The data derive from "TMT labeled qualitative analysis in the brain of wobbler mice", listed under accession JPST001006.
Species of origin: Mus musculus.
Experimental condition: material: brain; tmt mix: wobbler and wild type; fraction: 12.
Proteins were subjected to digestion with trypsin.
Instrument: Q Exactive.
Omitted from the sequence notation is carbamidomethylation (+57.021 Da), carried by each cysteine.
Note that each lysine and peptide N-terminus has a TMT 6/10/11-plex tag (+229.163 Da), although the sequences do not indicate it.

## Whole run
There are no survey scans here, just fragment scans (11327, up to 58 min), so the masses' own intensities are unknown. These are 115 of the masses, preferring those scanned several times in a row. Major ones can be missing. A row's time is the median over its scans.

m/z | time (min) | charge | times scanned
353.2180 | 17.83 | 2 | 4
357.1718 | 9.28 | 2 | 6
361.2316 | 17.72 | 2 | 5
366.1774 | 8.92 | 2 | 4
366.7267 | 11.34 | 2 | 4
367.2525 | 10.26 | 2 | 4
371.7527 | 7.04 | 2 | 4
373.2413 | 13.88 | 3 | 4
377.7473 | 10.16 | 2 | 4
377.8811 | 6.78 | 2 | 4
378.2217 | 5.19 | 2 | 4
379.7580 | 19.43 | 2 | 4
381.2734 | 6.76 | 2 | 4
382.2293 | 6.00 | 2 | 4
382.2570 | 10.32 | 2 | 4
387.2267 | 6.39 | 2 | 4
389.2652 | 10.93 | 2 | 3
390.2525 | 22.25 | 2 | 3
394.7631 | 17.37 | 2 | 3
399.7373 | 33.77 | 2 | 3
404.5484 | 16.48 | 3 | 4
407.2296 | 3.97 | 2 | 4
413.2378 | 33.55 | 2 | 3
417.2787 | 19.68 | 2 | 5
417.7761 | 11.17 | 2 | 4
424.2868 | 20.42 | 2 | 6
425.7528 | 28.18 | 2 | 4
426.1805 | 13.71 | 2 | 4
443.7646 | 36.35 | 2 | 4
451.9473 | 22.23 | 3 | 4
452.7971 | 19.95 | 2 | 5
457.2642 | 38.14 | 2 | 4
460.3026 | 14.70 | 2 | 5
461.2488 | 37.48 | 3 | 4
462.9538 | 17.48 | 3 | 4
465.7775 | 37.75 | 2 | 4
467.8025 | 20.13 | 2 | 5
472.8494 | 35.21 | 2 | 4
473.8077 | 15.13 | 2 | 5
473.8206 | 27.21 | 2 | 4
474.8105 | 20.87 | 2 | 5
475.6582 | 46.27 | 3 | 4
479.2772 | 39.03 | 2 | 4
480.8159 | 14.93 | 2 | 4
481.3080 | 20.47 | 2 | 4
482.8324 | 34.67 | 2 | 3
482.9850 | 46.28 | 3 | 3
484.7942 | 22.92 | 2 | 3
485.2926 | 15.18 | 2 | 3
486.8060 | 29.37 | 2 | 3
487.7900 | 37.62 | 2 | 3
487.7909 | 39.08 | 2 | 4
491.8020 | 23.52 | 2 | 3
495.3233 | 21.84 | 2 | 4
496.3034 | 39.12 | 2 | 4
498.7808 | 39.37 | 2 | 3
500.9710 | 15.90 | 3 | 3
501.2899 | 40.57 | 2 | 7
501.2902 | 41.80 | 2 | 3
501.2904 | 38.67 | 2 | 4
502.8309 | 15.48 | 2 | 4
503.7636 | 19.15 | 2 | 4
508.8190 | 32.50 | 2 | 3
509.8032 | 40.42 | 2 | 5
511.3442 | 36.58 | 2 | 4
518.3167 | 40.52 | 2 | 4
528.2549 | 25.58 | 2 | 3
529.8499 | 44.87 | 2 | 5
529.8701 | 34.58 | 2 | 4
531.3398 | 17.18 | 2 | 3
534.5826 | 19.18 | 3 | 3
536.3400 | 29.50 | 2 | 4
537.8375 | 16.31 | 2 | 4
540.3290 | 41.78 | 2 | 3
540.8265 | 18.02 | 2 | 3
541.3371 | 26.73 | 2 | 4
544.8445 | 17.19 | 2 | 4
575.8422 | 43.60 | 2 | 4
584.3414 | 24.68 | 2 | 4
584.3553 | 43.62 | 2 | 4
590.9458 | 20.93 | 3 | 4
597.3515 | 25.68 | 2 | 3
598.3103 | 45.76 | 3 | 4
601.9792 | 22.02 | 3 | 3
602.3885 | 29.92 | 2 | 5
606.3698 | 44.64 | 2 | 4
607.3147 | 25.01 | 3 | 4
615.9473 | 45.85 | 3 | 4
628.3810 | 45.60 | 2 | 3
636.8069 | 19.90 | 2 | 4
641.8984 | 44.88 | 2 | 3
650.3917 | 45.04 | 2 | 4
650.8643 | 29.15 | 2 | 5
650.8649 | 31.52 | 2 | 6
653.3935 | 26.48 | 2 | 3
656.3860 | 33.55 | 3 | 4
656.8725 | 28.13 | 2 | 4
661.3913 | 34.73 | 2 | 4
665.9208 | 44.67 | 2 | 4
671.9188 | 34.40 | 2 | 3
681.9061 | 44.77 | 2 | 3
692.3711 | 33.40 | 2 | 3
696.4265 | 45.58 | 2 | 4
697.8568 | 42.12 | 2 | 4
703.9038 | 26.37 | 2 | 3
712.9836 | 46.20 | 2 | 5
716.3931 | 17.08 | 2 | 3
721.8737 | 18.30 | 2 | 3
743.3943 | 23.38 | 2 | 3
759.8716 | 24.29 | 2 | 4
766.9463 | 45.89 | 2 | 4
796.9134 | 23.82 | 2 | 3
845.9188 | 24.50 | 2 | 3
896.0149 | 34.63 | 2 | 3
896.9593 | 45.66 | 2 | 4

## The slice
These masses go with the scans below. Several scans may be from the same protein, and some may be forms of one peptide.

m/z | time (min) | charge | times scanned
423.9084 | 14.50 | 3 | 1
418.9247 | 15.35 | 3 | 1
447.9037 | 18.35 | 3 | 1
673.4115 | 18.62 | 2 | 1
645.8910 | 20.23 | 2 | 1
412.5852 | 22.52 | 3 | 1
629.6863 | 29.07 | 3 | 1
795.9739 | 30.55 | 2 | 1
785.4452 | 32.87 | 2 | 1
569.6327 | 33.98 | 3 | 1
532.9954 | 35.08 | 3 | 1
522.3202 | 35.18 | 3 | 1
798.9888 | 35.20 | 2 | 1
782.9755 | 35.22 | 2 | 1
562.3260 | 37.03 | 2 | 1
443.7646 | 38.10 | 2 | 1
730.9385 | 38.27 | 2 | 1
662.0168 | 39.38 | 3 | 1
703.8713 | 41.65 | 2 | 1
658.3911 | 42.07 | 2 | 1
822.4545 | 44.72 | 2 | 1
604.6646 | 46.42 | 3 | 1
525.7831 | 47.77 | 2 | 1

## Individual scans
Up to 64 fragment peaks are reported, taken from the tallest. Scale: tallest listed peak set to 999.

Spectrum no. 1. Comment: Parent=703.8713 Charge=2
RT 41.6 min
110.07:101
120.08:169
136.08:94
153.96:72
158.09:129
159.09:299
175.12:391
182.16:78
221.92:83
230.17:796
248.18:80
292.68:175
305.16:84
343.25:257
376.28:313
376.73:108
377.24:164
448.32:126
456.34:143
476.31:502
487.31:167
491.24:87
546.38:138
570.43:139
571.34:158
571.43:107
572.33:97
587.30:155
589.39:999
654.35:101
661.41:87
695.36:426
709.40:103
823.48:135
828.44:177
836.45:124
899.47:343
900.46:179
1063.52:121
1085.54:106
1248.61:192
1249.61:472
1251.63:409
Peptide call: NENLQAWFR [very likely, 85%] or something else [long shot, 15%]
Annotation: Imm-F 120.08, y1-NH3 158.09, Imm-W 159.09, y1 175.12, cleaved tag 230.17, y2-NH3 305.16, y3-NH3 491.24, b3 587.30, precursor-NH3^2 695.36, b5 828.44, b6 899.47, y8 1063.52, b7 1085.54

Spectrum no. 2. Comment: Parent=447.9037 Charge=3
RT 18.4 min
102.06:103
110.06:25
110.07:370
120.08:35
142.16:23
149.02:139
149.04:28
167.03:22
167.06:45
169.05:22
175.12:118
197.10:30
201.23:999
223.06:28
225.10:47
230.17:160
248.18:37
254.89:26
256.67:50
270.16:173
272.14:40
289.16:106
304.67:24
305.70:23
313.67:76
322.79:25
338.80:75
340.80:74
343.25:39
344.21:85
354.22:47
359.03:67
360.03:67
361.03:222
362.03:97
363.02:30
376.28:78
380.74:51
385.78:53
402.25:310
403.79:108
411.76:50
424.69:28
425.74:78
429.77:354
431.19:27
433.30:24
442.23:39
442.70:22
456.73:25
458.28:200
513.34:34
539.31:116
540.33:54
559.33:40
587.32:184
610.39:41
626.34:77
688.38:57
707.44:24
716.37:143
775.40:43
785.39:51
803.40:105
Peptide call: LDEESHINR [near certain, 99%]
Annotation: Imm-E 102.06, Imm-H 110.07, y1 175.12, cleaved tag 230.17, y4^2 270.16, y2-NH3 272.14, y2 289.16, y5-H2O^2 304.67, y5^2 313.67, b1 343.25, y3 402.25, precursor-NH3^3 442.23, b2 458.28, y4 539.31, a3 559.33, b3 587.32, y5 626.34, a4 688.38, b4 716.37, a5 775.40, b5-H2O 785.39, b5 803.40

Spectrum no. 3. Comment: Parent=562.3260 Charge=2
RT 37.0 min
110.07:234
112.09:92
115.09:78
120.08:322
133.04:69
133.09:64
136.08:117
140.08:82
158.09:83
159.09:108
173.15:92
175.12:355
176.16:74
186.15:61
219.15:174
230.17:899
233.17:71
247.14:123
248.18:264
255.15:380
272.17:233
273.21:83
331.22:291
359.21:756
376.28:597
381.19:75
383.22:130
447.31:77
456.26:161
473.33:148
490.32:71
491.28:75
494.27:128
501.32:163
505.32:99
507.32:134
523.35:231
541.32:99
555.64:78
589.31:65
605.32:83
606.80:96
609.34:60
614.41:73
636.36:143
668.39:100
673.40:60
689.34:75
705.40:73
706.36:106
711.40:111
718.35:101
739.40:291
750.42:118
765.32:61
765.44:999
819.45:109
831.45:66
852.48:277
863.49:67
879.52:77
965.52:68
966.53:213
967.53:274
Peptide call: EPPWLPR [very likely, 85%] or something else [long shot, 15%]
Annotation: Imm-R-NH3 112.09, y1-NH3 158.09, Imm-W 159.09, y1 175.12, cleaved tag 230.17, y2-NH3 255.15, y2 272.17, a1 331.22, b1 359.21, internal PPW 381.19, y6^2 383.22, b2 456.26, internal PPWL 494.27, y5 668.39, a4 711.40, b4 739.40, y6 765.44, b5 852.48

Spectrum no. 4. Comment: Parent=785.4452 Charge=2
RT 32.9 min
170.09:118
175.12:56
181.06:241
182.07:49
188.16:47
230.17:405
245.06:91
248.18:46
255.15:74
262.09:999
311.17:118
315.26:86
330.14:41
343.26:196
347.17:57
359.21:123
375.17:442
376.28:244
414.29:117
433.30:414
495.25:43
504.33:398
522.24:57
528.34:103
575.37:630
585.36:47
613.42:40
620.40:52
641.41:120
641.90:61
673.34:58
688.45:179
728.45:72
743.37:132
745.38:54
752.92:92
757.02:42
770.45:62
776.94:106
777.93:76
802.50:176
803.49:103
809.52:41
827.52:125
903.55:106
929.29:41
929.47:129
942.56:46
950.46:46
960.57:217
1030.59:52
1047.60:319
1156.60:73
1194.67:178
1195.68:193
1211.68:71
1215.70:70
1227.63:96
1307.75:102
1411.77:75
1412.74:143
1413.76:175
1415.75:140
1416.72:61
Peptide call: LANISVPASESPR [near certain, 99%]
Annotation: y1 175.12, cleaved tag 230.17, y2-NH3 255.15, a1 315.26, b1 343.26, y3 359.21, b2 414.29, b3 528.34, b5 728.45, y7 743.37, precursor-NH3^2 776.94, b6-H2O 809.52, b6 827.52, y9 929.47, y11 1156.60, b10-NH3 1194.67, b10-NH3 13C 1195.68, b10 1211.68, y12 1227.63

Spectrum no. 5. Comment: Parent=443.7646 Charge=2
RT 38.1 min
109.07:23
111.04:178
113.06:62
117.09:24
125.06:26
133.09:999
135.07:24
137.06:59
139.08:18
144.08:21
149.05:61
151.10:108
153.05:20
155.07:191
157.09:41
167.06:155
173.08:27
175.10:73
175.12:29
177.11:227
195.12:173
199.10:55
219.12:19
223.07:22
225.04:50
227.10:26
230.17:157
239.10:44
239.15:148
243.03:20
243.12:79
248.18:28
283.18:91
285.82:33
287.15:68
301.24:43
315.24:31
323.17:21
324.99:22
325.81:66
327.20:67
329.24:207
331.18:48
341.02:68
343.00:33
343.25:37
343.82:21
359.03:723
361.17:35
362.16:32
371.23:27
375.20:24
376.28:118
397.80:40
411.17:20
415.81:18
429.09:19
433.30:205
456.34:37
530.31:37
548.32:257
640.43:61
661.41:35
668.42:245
Peptide call: unassigned

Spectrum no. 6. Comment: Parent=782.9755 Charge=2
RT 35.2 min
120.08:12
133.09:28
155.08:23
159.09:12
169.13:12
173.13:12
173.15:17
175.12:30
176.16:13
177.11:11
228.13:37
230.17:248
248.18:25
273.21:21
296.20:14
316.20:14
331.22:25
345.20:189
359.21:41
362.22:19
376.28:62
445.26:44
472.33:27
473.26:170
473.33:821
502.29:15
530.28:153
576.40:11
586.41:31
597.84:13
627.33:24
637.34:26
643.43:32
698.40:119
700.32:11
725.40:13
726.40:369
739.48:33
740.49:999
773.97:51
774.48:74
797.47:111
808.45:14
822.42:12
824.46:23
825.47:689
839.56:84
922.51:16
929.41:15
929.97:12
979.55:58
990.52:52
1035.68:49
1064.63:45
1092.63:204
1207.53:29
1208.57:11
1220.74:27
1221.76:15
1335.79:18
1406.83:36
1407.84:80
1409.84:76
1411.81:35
Peptide call: DQGPVVPGLPK [near certain, 99%]
Annotation: internal GP 155.08, cleaved tag 230.17, internal PVV 296.20, b1 345.20, y1 376.28, a2 445.26, b2 473.26, y2 473.33, a3 502.29, b3 530.28, y3 586.41, b4 627.33, y4 643.43, a5 698.40, b5 726.40, y5 740.49, precursor-H2O^2 773.97, precursor-NH3^2 774.48, a6 797.47, b6-NH3 808.45, b6 825.47, y6 839.56, b7 922.51, b8 979.55, y8 1035.68, a9 1064.63, b9 1092.63, y10 1220.74

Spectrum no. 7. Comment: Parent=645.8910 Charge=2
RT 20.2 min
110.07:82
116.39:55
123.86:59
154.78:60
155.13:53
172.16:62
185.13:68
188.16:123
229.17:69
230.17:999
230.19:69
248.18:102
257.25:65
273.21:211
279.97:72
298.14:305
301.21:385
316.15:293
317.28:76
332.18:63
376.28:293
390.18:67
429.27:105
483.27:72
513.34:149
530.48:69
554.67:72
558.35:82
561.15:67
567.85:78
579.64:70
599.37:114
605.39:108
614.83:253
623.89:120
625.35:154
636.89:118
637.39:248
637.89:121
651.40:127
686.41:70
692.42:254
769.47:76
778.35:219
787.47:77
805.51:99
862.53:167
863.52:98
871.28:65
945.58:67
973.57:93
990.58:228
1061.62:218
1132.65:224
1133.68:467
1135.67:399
Peptide call: AQGLSTQK [near certain, 99%]
Annotation: cleaved tag 230.17, a1 273.21, b1 301.21, y1 376.28, b2 429.27, b4 599.37, y3 605.39, precursor-H2O^2 636.89, precursor-NH3^2 637.39, b5 686.41, y4 692.42, b6 787.47, y5 805.51, y6 862.53, y7-NH3 973.57, y7 990.58

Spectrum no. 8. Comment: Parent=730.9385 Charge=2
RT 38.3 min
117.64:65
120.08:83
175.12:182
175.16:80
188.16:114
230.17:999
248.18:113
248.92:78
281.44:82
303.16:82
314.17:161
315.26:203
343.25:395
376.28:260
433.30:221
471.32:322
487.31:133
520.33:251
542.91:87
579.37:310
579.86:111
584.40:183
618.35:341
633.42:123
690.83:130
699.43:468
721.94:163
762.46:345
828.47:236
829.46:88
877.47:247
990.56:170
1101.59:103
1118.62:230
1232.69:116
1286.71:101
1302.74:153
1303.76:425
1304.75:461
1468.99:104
Peptide call: LQIDELSGK [near certain, 99%]
Annotation: cleaved tag 230.17, a1 315.26, b1 343.25, y1 376.28, y2 433.30, b2 471.32, y3 520.33, b3 584.40, y4 633.42, b4 699.43, precursor-H2O^2 721.94, y5 762.46, b5 828.47, y6 877.47, y7 990.56, y8-NH3 1101.59, y8 1118.62

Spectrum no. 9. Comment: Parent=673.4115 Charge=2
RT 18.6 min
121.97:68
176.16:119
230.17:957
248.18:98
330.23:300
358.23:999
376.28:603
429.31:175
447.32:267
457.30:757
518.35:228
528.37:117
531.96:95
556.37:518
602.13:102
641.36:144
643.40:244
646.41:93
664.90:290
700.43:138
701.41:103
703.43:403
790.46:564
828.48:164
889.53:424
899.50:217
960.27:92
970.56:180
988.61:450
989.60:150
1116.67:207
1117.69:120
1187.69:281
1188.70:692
Peptide call: QVVSGQAAK [near certain, 99%]
Annotation: cleaved tag 230.17, a1 330.23, b1 358.23, y1 376.28, a2 429.31, y2 447.32, b2 457.30, y3 518.35, a3 528.37, b3 556.37, b4 643.40, y4 646.41, precursor-NH3^2 664.90, b5 700.43, y5 703.43, y6 790.46, b6 828.48, y7 889.53, b7 899.50, b8 970.56, y8 988.61

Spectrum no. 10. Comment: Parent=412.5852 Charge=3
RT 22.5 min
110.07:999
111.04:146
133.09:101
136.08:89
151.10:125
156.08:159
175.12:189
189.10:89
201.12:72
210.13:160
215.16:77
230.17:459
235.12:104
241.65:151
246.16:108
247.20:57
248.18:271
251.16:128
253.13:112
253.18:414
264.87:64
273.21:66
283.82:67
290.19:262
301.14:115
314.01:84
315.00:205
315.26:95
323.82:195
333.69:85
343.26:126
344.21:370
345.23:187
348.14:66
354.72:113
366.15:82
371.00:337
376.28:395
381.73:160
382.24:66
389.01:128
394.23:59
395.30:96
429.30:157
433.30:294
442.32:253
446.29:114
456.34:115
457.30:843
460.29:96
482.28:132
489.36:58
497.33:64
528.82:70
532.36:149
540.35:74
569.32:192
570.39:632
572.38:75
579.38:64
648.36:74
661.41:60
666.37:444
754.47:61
Peptide call: NILPSHVAR [near certain, 99%]
Annotation: Imm-H 110.07, y1 175.12, cleaved tag 230.17, y4^2 241.65, y2 246.16, y6^2 333.69, b1 344.21, y3 345.23, a2 429.30, b2 457.30, y4 482.28, y5 569.32, b3 570.39, y6-H2O 648.36, y6 666.37, b5 754.47

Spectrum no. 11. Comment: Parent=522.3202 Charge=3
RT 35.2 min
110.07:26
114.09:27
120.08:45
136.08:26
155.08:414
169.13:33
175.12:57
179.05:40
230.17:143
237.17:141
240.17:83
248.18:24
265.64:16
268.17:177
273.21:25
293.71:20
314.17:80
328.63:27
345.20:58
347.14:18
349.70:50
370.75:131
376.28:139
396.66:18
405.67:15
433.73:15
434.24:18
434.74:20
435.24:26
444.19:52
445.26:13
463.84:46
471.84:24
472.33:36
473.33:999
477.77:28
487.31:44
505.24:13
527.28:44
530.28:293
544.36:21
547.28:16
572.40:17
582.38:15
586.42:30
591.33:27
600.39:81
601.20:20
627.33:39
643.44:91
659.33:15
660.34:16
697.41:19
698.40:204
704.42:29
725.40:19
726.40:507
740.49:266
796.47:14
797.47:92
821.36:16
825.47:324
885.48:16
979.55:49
Same neutral mass as scan 6, in a different charge state and at about the same time. Recurring here: that scan's b5, b6, b8, y1, y2, y3, y4 and y5.
Peptide call: DQGPVVPGLPK [near certain, 99%]
Annotation: internal GP 155.08, cleaved tag 230.17, y2^2 237.17, internal PGL 268.17, y3^2 293.71, b1 345.20, y5^2 370.75, y1 376.28, a2 445.26, y2 473.33, b3 530.28, y3 586.42, b4 627.33, y4 643.44, a5 698.40, b5 726.40, y5 740.49, a6 797.47, b6 825.47, b8 979.55

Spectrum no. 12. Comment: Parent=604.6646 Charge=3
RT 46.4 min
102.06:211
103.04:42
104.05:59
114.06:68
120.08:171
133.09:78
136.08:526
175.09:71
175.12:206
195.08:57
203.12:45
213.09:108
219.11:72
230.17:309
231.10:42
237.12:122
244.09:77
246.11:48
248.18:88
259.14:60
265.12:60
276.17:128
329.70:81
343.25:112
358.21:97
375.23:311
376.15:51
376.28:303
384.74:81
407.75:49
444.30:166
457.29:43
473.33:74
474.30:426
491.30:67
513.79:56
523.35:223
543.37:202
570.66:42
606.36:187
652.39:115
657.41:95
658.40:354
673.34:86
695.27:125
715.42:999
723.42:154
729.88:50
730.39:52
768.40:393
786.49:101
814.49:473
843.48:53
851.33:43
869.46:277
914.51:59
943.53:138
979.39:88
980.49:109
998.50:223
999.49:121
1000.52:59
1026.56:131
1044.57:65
Peptide call: LTVDGVETYMVVTR [near certain, 99%]
Annotation: Imm-E 102.06, Imm-M 104.05, Imm-Y 136.08, y1 175.12, internal ET-H2O 213.09, cleaved tag 230.17, internal ET 231.10, internal TY-CO 237.12, y2-NH3 259.14, internal TY 265.12, y2 276.17, b1 343.25, y3-NH3 358.21, y3 375.23, b2 444.30, y4 474.30, b3 543.37, b4 658.40, b5 715.42, y6 768.40, b6 814.49, y7 869.46, b7 943.53, y8-H2O 980.49, y8 998.50, b8-H2O 1026.56, b8 1044.57

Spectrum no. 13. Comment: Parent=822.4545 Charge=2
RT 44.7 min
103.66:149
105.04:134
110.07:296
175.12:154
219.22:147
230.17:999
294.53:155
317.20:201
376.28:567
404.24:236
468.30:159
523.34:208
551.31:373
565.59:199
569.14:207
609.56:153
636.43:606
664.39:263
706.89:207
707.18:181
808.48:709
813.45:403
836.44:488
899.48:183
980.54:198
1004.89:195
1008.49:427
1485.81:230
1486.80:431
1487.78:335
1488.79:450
Peptide call: SSFIGDGDIFK [near certain, 99%]
Annotation: cleaved tag 230.17, b1 317.20, y1 376.28, b2 404.24, y2 523.34, b3 551.31, y3 636.43, b4 664.39, y5 808.48, precursor-H2O^2 813.45, b6 836.44, y7 980.54, b8 1008.49

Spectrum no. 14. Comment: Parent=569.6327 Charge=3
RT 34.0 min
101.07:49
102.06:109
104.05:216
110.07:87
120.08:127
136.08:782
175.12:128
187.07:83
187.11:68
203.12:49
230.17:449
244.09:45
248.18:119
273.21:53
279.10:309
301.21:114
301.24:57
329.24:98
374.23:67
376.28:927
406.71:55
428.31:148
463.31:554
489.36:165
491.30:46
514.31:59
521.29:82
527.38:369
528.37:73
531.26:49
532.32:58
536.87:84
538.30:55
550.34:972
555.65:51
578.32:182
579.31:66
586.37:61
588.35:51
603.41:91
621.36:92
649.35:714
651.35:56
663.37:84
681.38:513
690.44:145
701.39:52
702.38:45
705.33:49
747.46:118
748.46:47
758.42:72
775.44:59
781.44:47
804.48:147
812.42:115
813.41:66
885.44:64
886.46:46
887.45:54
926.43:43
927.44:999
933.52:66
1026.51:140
Peptide call: AYGGAYDVMSSK [near certain, 99%]
Annotation: Imm-M 104.05, Imm-Y 136.08, cleaved tag 230.17, a1 273.21, internal YD 279.10, b1 301.21, y1 376.28, y2 463.31, b3 521.29, y3 550.34, b4 578.32, a5 621.36, b5 649.35, y4-H2O 663.37, y4 681.38, b6 812.42, b7 927.44, b8 1026.51

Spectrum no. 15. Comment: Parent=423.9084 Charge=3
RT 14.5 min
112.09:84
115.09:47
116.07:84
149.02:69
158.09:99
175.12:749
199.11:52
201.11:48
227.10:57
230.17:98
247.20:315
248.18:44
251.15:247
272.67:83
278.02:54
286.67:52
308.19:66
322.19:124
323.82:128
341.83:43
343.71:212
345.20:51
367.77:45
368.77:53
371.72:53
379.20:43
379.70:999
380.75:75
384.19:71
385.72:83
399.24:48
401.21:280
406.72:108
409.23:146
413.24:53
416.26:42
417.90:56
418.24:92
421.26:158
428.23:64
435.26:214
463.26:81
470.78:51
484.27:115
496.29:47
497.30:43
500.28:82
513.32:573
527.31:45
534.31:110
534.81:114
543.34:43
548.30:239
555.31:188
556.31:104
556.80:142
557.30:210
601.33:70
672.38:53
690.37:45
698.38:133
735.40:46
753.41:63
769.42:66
Peptide call: DRAPTVPER [near certain, 99%]
Annotation: Imm-R-NH3 112.09, y1-NH3 158.09, y1 175.12, y3^2 201.11, cleaved tag 230.17, b2^2 251.15, b3^2 286.67, b1 345.20, y3-NH3 384.19, b5^2 385.72, y3 401.21, precursor-H2O^3 417.90, precursor-NH3^3 418.24, b6^2 435.26, y8^2 463.26, b2-NH3 484.27, y4 500.28, b8^2 548.30, b3-NH3 555.31, y5 601.33, y6 698.38, b5-NH3 753.41, y7 769.42

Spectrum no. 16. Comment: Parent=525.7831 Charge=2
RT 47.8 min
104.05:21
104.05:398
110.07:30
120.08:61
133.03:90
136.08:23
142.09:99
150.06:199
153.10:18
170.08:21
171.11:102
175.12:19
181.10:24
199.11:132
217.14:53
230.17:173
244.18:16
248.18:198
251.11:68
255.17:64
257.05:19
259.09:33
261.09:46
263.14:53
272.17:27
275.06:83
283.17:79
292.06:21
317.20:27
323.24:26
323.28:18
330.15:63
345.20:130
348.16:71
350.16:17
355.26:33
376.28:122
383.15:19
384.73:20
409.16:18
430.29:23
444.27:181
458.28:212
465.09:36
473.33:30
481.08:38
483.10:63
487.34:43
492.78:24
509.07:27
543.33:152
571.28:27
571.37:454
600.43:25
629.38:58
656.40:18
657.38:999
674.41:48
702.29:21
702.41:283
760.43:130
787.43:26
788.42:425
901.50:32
Peptide call: DVVNMLM [near certain, 98%]
Annotation: Imm-M 104.05, y1 150.06, cleaved tag 230.17, y2 263.14, a1 317.20, b1 345.20, b2 444.27, b3 543.33, a4 629.38, b4 657.38, a5 760.43, b5 788.42, b6 901.50

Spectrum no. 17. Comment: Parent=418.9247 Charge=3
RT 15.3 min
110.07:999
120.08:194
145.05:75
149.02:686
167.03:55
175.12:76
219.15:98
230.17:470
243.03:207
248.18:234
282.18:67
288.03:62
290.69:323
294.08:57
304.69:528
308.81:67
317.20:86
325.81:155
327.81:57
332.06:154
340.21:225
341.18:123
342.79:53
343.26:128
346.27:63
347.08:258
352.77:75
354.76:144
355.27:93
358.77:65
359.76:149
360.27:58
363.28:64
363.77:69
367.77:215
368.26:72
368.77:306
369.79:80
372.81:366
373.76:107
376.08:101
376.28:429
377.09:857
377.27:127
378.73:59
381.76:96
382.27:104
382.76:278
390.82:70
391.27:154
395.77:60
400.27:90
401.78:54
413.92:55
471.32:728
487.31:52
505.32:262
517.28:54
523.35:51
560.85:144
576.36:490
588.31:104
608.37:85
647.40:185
Peptide call: LQHAAEK [near certain, 99%]
Annotation: Imm-H 110.07, cleaved tag 230.17, b3^2 304.69, b4^2 340.21, b1 343.26, y1 376.28, b2 471.32, y2-H2O 487.31, y2 505.32, y3 576.36, b3 608.37, y4 647.40

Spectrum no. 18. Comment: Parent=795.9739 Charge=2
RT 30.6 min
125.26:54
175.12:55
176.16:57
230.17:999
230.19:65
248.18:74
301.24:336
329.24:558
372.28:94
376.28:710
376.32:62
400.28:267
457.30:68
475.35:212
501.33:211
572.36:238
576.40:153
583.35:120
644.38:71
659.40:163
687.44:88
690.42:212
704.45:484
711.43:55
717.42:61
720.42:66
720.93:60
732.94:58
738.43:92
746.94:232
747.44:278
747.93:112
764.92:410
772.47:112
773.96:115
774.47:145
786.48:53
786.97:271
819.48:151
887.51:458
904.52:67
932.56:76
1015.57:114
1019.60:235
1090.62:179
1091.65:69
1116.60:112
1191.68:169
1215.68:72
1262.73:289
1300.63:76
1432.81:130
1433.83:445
Peptide call: VATASLDQTVK [near certain, 99%]
Annotation: cleaved tag 230.17, a1 301.24, b1 329.24, a2 372.28, y1 376.28, b2 400.28, y2 475.35, b3 501.33, b4 572.36, y3 576.40, b5 659.40, y4 704.45, b6 772.47, precursor-H2O^2 786.97, y5 819.48, b7 887.51, y6 932.56, b8 1015.57, y7 1019.60, y8 1090.62, b9 1116.60, y9 1191.68, b10 1215.68, y10 1262.73

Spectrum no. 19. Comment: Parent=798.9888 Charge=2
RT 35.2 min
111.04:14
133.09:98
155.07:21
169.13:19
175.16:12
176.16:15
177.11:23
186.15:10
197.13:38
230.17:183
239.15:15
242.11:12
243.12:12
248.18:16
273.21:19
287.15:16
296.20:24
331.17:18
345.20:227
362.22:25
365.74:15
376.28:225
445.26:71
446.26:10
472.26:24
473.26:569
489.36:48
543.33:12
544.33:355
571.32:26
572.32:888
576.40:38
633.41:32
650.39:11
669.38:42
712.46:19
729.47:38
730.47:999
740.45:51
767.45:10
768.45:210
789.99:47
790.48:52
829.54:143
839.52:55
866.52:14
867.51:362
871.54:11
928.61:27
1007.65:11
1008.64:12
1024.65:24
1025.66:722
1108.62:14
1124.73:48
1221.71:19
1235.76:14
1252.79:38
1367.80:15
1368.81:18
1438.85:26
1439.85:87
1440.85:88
Peptide call: DQVPVVPGSLK [near certain, 99%]
Annotation: internal VP-CO 169.13, internal VP 197.13, cleaved tag 230.17, internal PGS 242.11, internal VPV 296.20, b1 345.20, y5^2 365.74, y1 376.28, a2 445.26, b2 473.26, y2 489.36, a3 544.33, b3 572.32, y4 633.41, b4 669.38, y5-H2O 712.46, y5 730.47, a5 740.45, b5 768.45, precursor-H2O^2 789.99, precursor-NH3^2 790.48, y6 829.54, a6 839.52, b6 867.51, y7 928.61, y8-H2O 1007.65, y8-H2O 13C 1008.64, y8 1025.66, b9 1108.62, y9 1124.73, b10 1221.71, y10-NH3 1235.76, y10 1252.79

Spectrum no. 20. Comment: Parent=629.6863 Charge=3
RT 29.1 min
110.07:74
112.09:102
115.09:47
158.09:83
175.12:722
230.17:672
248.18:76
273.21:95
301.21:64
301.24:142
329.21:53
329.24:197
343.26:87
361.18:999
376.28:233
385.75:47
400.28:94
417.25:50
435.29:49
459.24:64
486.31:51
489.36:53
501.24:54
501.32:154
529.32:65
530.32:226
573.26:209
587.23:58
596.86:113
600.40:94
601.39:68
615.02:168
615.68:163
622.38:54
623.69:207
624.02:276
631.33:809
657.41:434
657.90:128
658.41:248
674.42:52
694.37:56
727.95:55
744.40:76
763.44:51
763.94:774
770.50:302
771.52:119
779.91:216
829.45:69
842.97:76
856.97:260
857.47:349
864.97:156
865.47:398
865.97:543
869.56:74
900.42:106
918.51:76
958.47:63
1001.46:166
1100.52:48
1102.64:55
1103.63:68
Peptide call: VATVGLVTSTRPDGER [near certain, 99%]
Annotation: Imm-R-NH3 112.09, y1-NH3 158.09, y1 175.12, cleaved tag 230.17, a1 301.24, b1 329.24, y3 361.18, b2 400.28, y9-NH3^2 501.24, b3 501.32, y5 573.26, b4 600.40, precursor-H2O^3 623.69, precursor-NH3^3 624.02, b5 657.41, b11^2 657.90, y14^2 744.40, b13^2 763.94, b6 770.50, y15^2 779.91, b15^2 856.97, b15^2 13C 857.47, b7 869.56, y8-NH3 900.42, y9-NH3 1001.46, y10-NH3 1100.52

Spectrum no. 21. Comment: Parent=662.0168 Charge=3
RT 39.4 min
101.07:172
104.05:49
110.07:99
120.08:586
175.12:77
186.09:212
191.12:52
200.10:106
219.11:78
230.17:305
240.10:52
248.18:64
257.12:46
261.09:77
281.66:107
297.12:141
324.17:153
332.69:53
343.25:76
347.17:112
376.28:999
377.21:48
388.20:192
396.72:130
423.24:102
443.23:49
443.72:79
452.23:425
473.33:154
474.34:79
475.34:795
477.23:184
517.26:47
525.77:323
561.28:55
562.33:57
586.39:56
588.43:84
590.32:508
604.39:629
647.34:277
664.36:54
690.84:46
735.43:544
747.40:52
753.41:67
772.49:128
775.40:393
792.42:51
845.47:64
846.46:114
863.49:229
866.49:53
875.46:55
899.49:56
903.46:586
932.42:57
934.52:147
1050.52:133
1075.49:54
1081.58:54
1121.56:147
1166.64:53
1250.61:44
Peptide call: SCIGQQFAQMEVK [near certain, 99%]
Annotation: Imm-Q 101.07, Imm-M 104.05, Imm-F 120.08, internal GQ 186.09, internal FA-CO 191.12, internal AQ 200.10, internal FA 219.11, cleaved tag 230.17, internal QQ 257.12, internal ME 261.09, internal QFA 347.17, y1 376.28, y5-H2O^2 423.24, y2 475.34, b2 477.23, b3 590.32, y3 604.39, b4 647.34, y4 735.43, b5 775.40, y5-H2O 845.47, y5-NH3 846.46, y5 863.49, a6 875.46, b6 903.46, y6 934.52, b7 1050.52, y7 1081.58, b8 1121.56

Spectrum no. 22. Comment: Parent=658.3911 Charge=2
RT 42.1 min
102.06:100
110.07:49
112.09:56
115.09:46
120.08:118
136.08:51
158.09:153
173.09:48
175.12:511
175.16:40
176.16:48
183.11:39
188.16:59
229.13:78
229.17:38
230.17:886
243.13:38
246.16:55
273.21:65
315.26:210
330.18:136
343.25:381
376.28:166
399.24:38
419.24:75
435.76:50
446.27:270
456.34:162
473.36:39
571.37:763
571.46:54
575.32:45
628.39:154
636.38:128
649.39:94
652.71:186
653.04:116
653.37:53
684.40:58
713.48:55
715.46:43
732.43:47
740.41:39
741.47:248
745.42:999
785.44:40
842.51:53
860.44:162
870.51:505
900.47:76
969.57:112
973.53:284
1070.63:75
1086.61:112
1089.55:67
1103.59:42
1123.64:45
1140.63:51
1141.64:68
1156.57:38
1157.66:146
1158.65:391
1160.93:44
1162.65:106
Peptide call: LLDGLEVTAR [near certain, 99%]
Annotation: Imm-E 102.06, Imm-R-NH3 112.09, y1-NH3 158.09, internal TA 173.09, y1 175.12, y2-NH3 229.13, cleaved tag 230.17, internal LE 243.13, y2 246.16, a1 315.26, y3-NH3 330.18, b1 343.25, y4 446.27, b2 456.34, b3 571.37, y5 575.32, b4 628.39, precursor-H2O^2 649.39, a5 713.48, b5 741.47, y7 745.42, y8 860.44, b6 870.51, b7 969.57, y9 973.53, b8 1070.63

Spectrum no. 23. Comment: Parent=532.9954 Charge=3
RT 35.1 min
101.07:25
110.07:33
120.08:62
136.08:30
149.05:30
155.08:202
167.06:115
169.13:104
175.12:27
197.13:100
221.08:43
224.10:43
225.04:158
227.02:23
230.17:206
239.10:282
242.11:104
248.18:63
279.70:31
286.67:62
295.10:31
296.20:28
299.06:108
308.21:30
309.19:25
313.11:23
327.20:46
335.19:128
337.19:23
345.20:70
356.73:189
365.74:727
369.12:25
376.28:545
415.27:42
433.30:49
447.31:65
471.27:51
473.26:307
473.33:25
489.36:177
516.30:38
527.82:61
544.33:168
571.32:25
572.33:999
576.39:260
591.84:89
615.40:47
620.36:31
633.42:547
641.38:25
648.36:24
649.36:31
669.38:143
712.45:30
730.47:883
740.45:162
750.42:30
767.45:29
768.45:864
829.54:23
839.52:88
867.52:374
The same neutral mass as scan 19, at another charge and at about the same time. Shared peaks include scan 19's b5, b6, y1, y2, y4, y5, y5^2 and y6.
Peptide call: DQVPVVPGSLK [near certain, 99%]
Annotation: Imm-Q 101.07, internal PG 155.08, internal VP-CO 169.13, internal VP 197.13, internal PGS-H2O 224.10, cleaved tag 230.17, internal PGS 242.11, y3-H2O^2 279.70, internal VPV 296.20, y4-H2O^2 308.21, b1 345.20, y5-H2O^2 356.73, y5^2 365.74, y1 376.28, y6^2 415.27, b2 473.26, y2 489.36, a3 544.33, b3 572.33, y3 576.39, y4-H2O 615.40, y4 633.42, b4 669.38, y5-H2O 712.45, y5 730.47, a5 740.45, b5 768.45, y6 829.54, a6 839.52, b6 867.52

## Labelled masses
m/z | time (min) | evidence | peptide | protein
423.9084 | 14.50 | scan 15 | DRAPTVPER | Map6
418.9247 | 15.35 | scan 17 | LQHAAEK | Adgrb1
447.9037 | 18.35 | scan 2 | LDEESHINR | Cacna1e
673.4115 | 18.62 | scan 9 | QVVSGQAAK | Map6
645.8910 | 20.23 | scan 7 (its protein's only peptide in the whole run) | AQGLSTQK | EG331392 protein (B2RQA0) (rests on one peptide)
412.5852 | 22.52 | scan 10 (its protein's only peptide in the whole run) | NILPSHVAR | Adcy8 (rests on one peptide)
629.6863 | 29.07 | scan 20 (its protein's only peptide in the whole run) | VATVGLVTSTRPDGER | Plxnb2 (rests on one peptide)
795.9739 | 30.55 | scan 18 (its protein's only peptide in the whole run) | VATASLDQTVK | Wdr18 (rests on one peptide)
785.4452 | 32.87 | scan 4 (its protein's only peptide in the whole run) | LANISVPASESPR | Tnks1bp1 (rests on one peptide)
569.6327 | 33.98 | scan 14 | AYGGAYDVMSSK | Pccb
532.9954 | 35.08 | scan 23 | DQVPVVPGSLK | Map6
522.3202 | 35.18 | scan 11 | DQGPVVPGLPK | Map6
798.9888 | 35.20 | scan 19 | DQVPVVPGSLK | Map6
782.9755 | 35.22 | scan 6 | DQGPVVPGLPK | Map6
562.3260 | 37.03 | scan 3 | EPPWLPR | Cacna1e
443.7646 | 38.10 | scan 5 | unlabelled | -
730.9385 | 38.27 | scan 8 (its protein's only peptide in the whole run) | LQIDELSGK | Mtcl1 (rests on one peptide)
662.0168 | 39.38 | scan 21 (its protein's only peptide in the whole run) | SCIGQQFAQMEVK | Cyp46a1 (rests on one peptide)
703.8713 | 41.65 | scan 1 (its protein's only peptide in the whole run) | NENLQAWFR | Washc5 (rests on one peptide)
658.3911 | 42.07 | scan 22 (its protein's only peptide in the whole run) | LLDGLEVTAR | Strip1 (rests on one peptide)
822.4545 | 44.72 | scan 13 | SSFIGDGDIFK | Adgrb1
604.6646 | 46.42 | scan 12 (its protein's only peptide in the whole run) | LTVDGVETYMVVTR | Pip4k2b (rests on one peptide)
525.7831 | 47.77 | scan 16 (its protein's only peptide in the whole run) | DVVNMLM | Pygb (rests on one peptide)

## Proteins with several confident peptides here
- Scans 2 and 3: 2 peptides of Voltage-dependent R-type calcium channel subunit alpha-1E (Cacna1e, Q61290). These scans cover residues 881-887 and 1637-1645 of its 2272 residues.
- Scans 6, 9, 11, 15, 19 and 23: 4 peptides of Microtubule-associated protein 6 (Map6, Q7TSJ2). These scans cover residues 530-538, 608-629 and 729-737 of its 906 residues.
- Scans 13 and 17: 2 peptides of Adhesion G protein-coupled receptor B1 (Adgrb1, Q3UHD1). These scans cover residues 1315-1325 and 1501-1507 of its 1582 residues.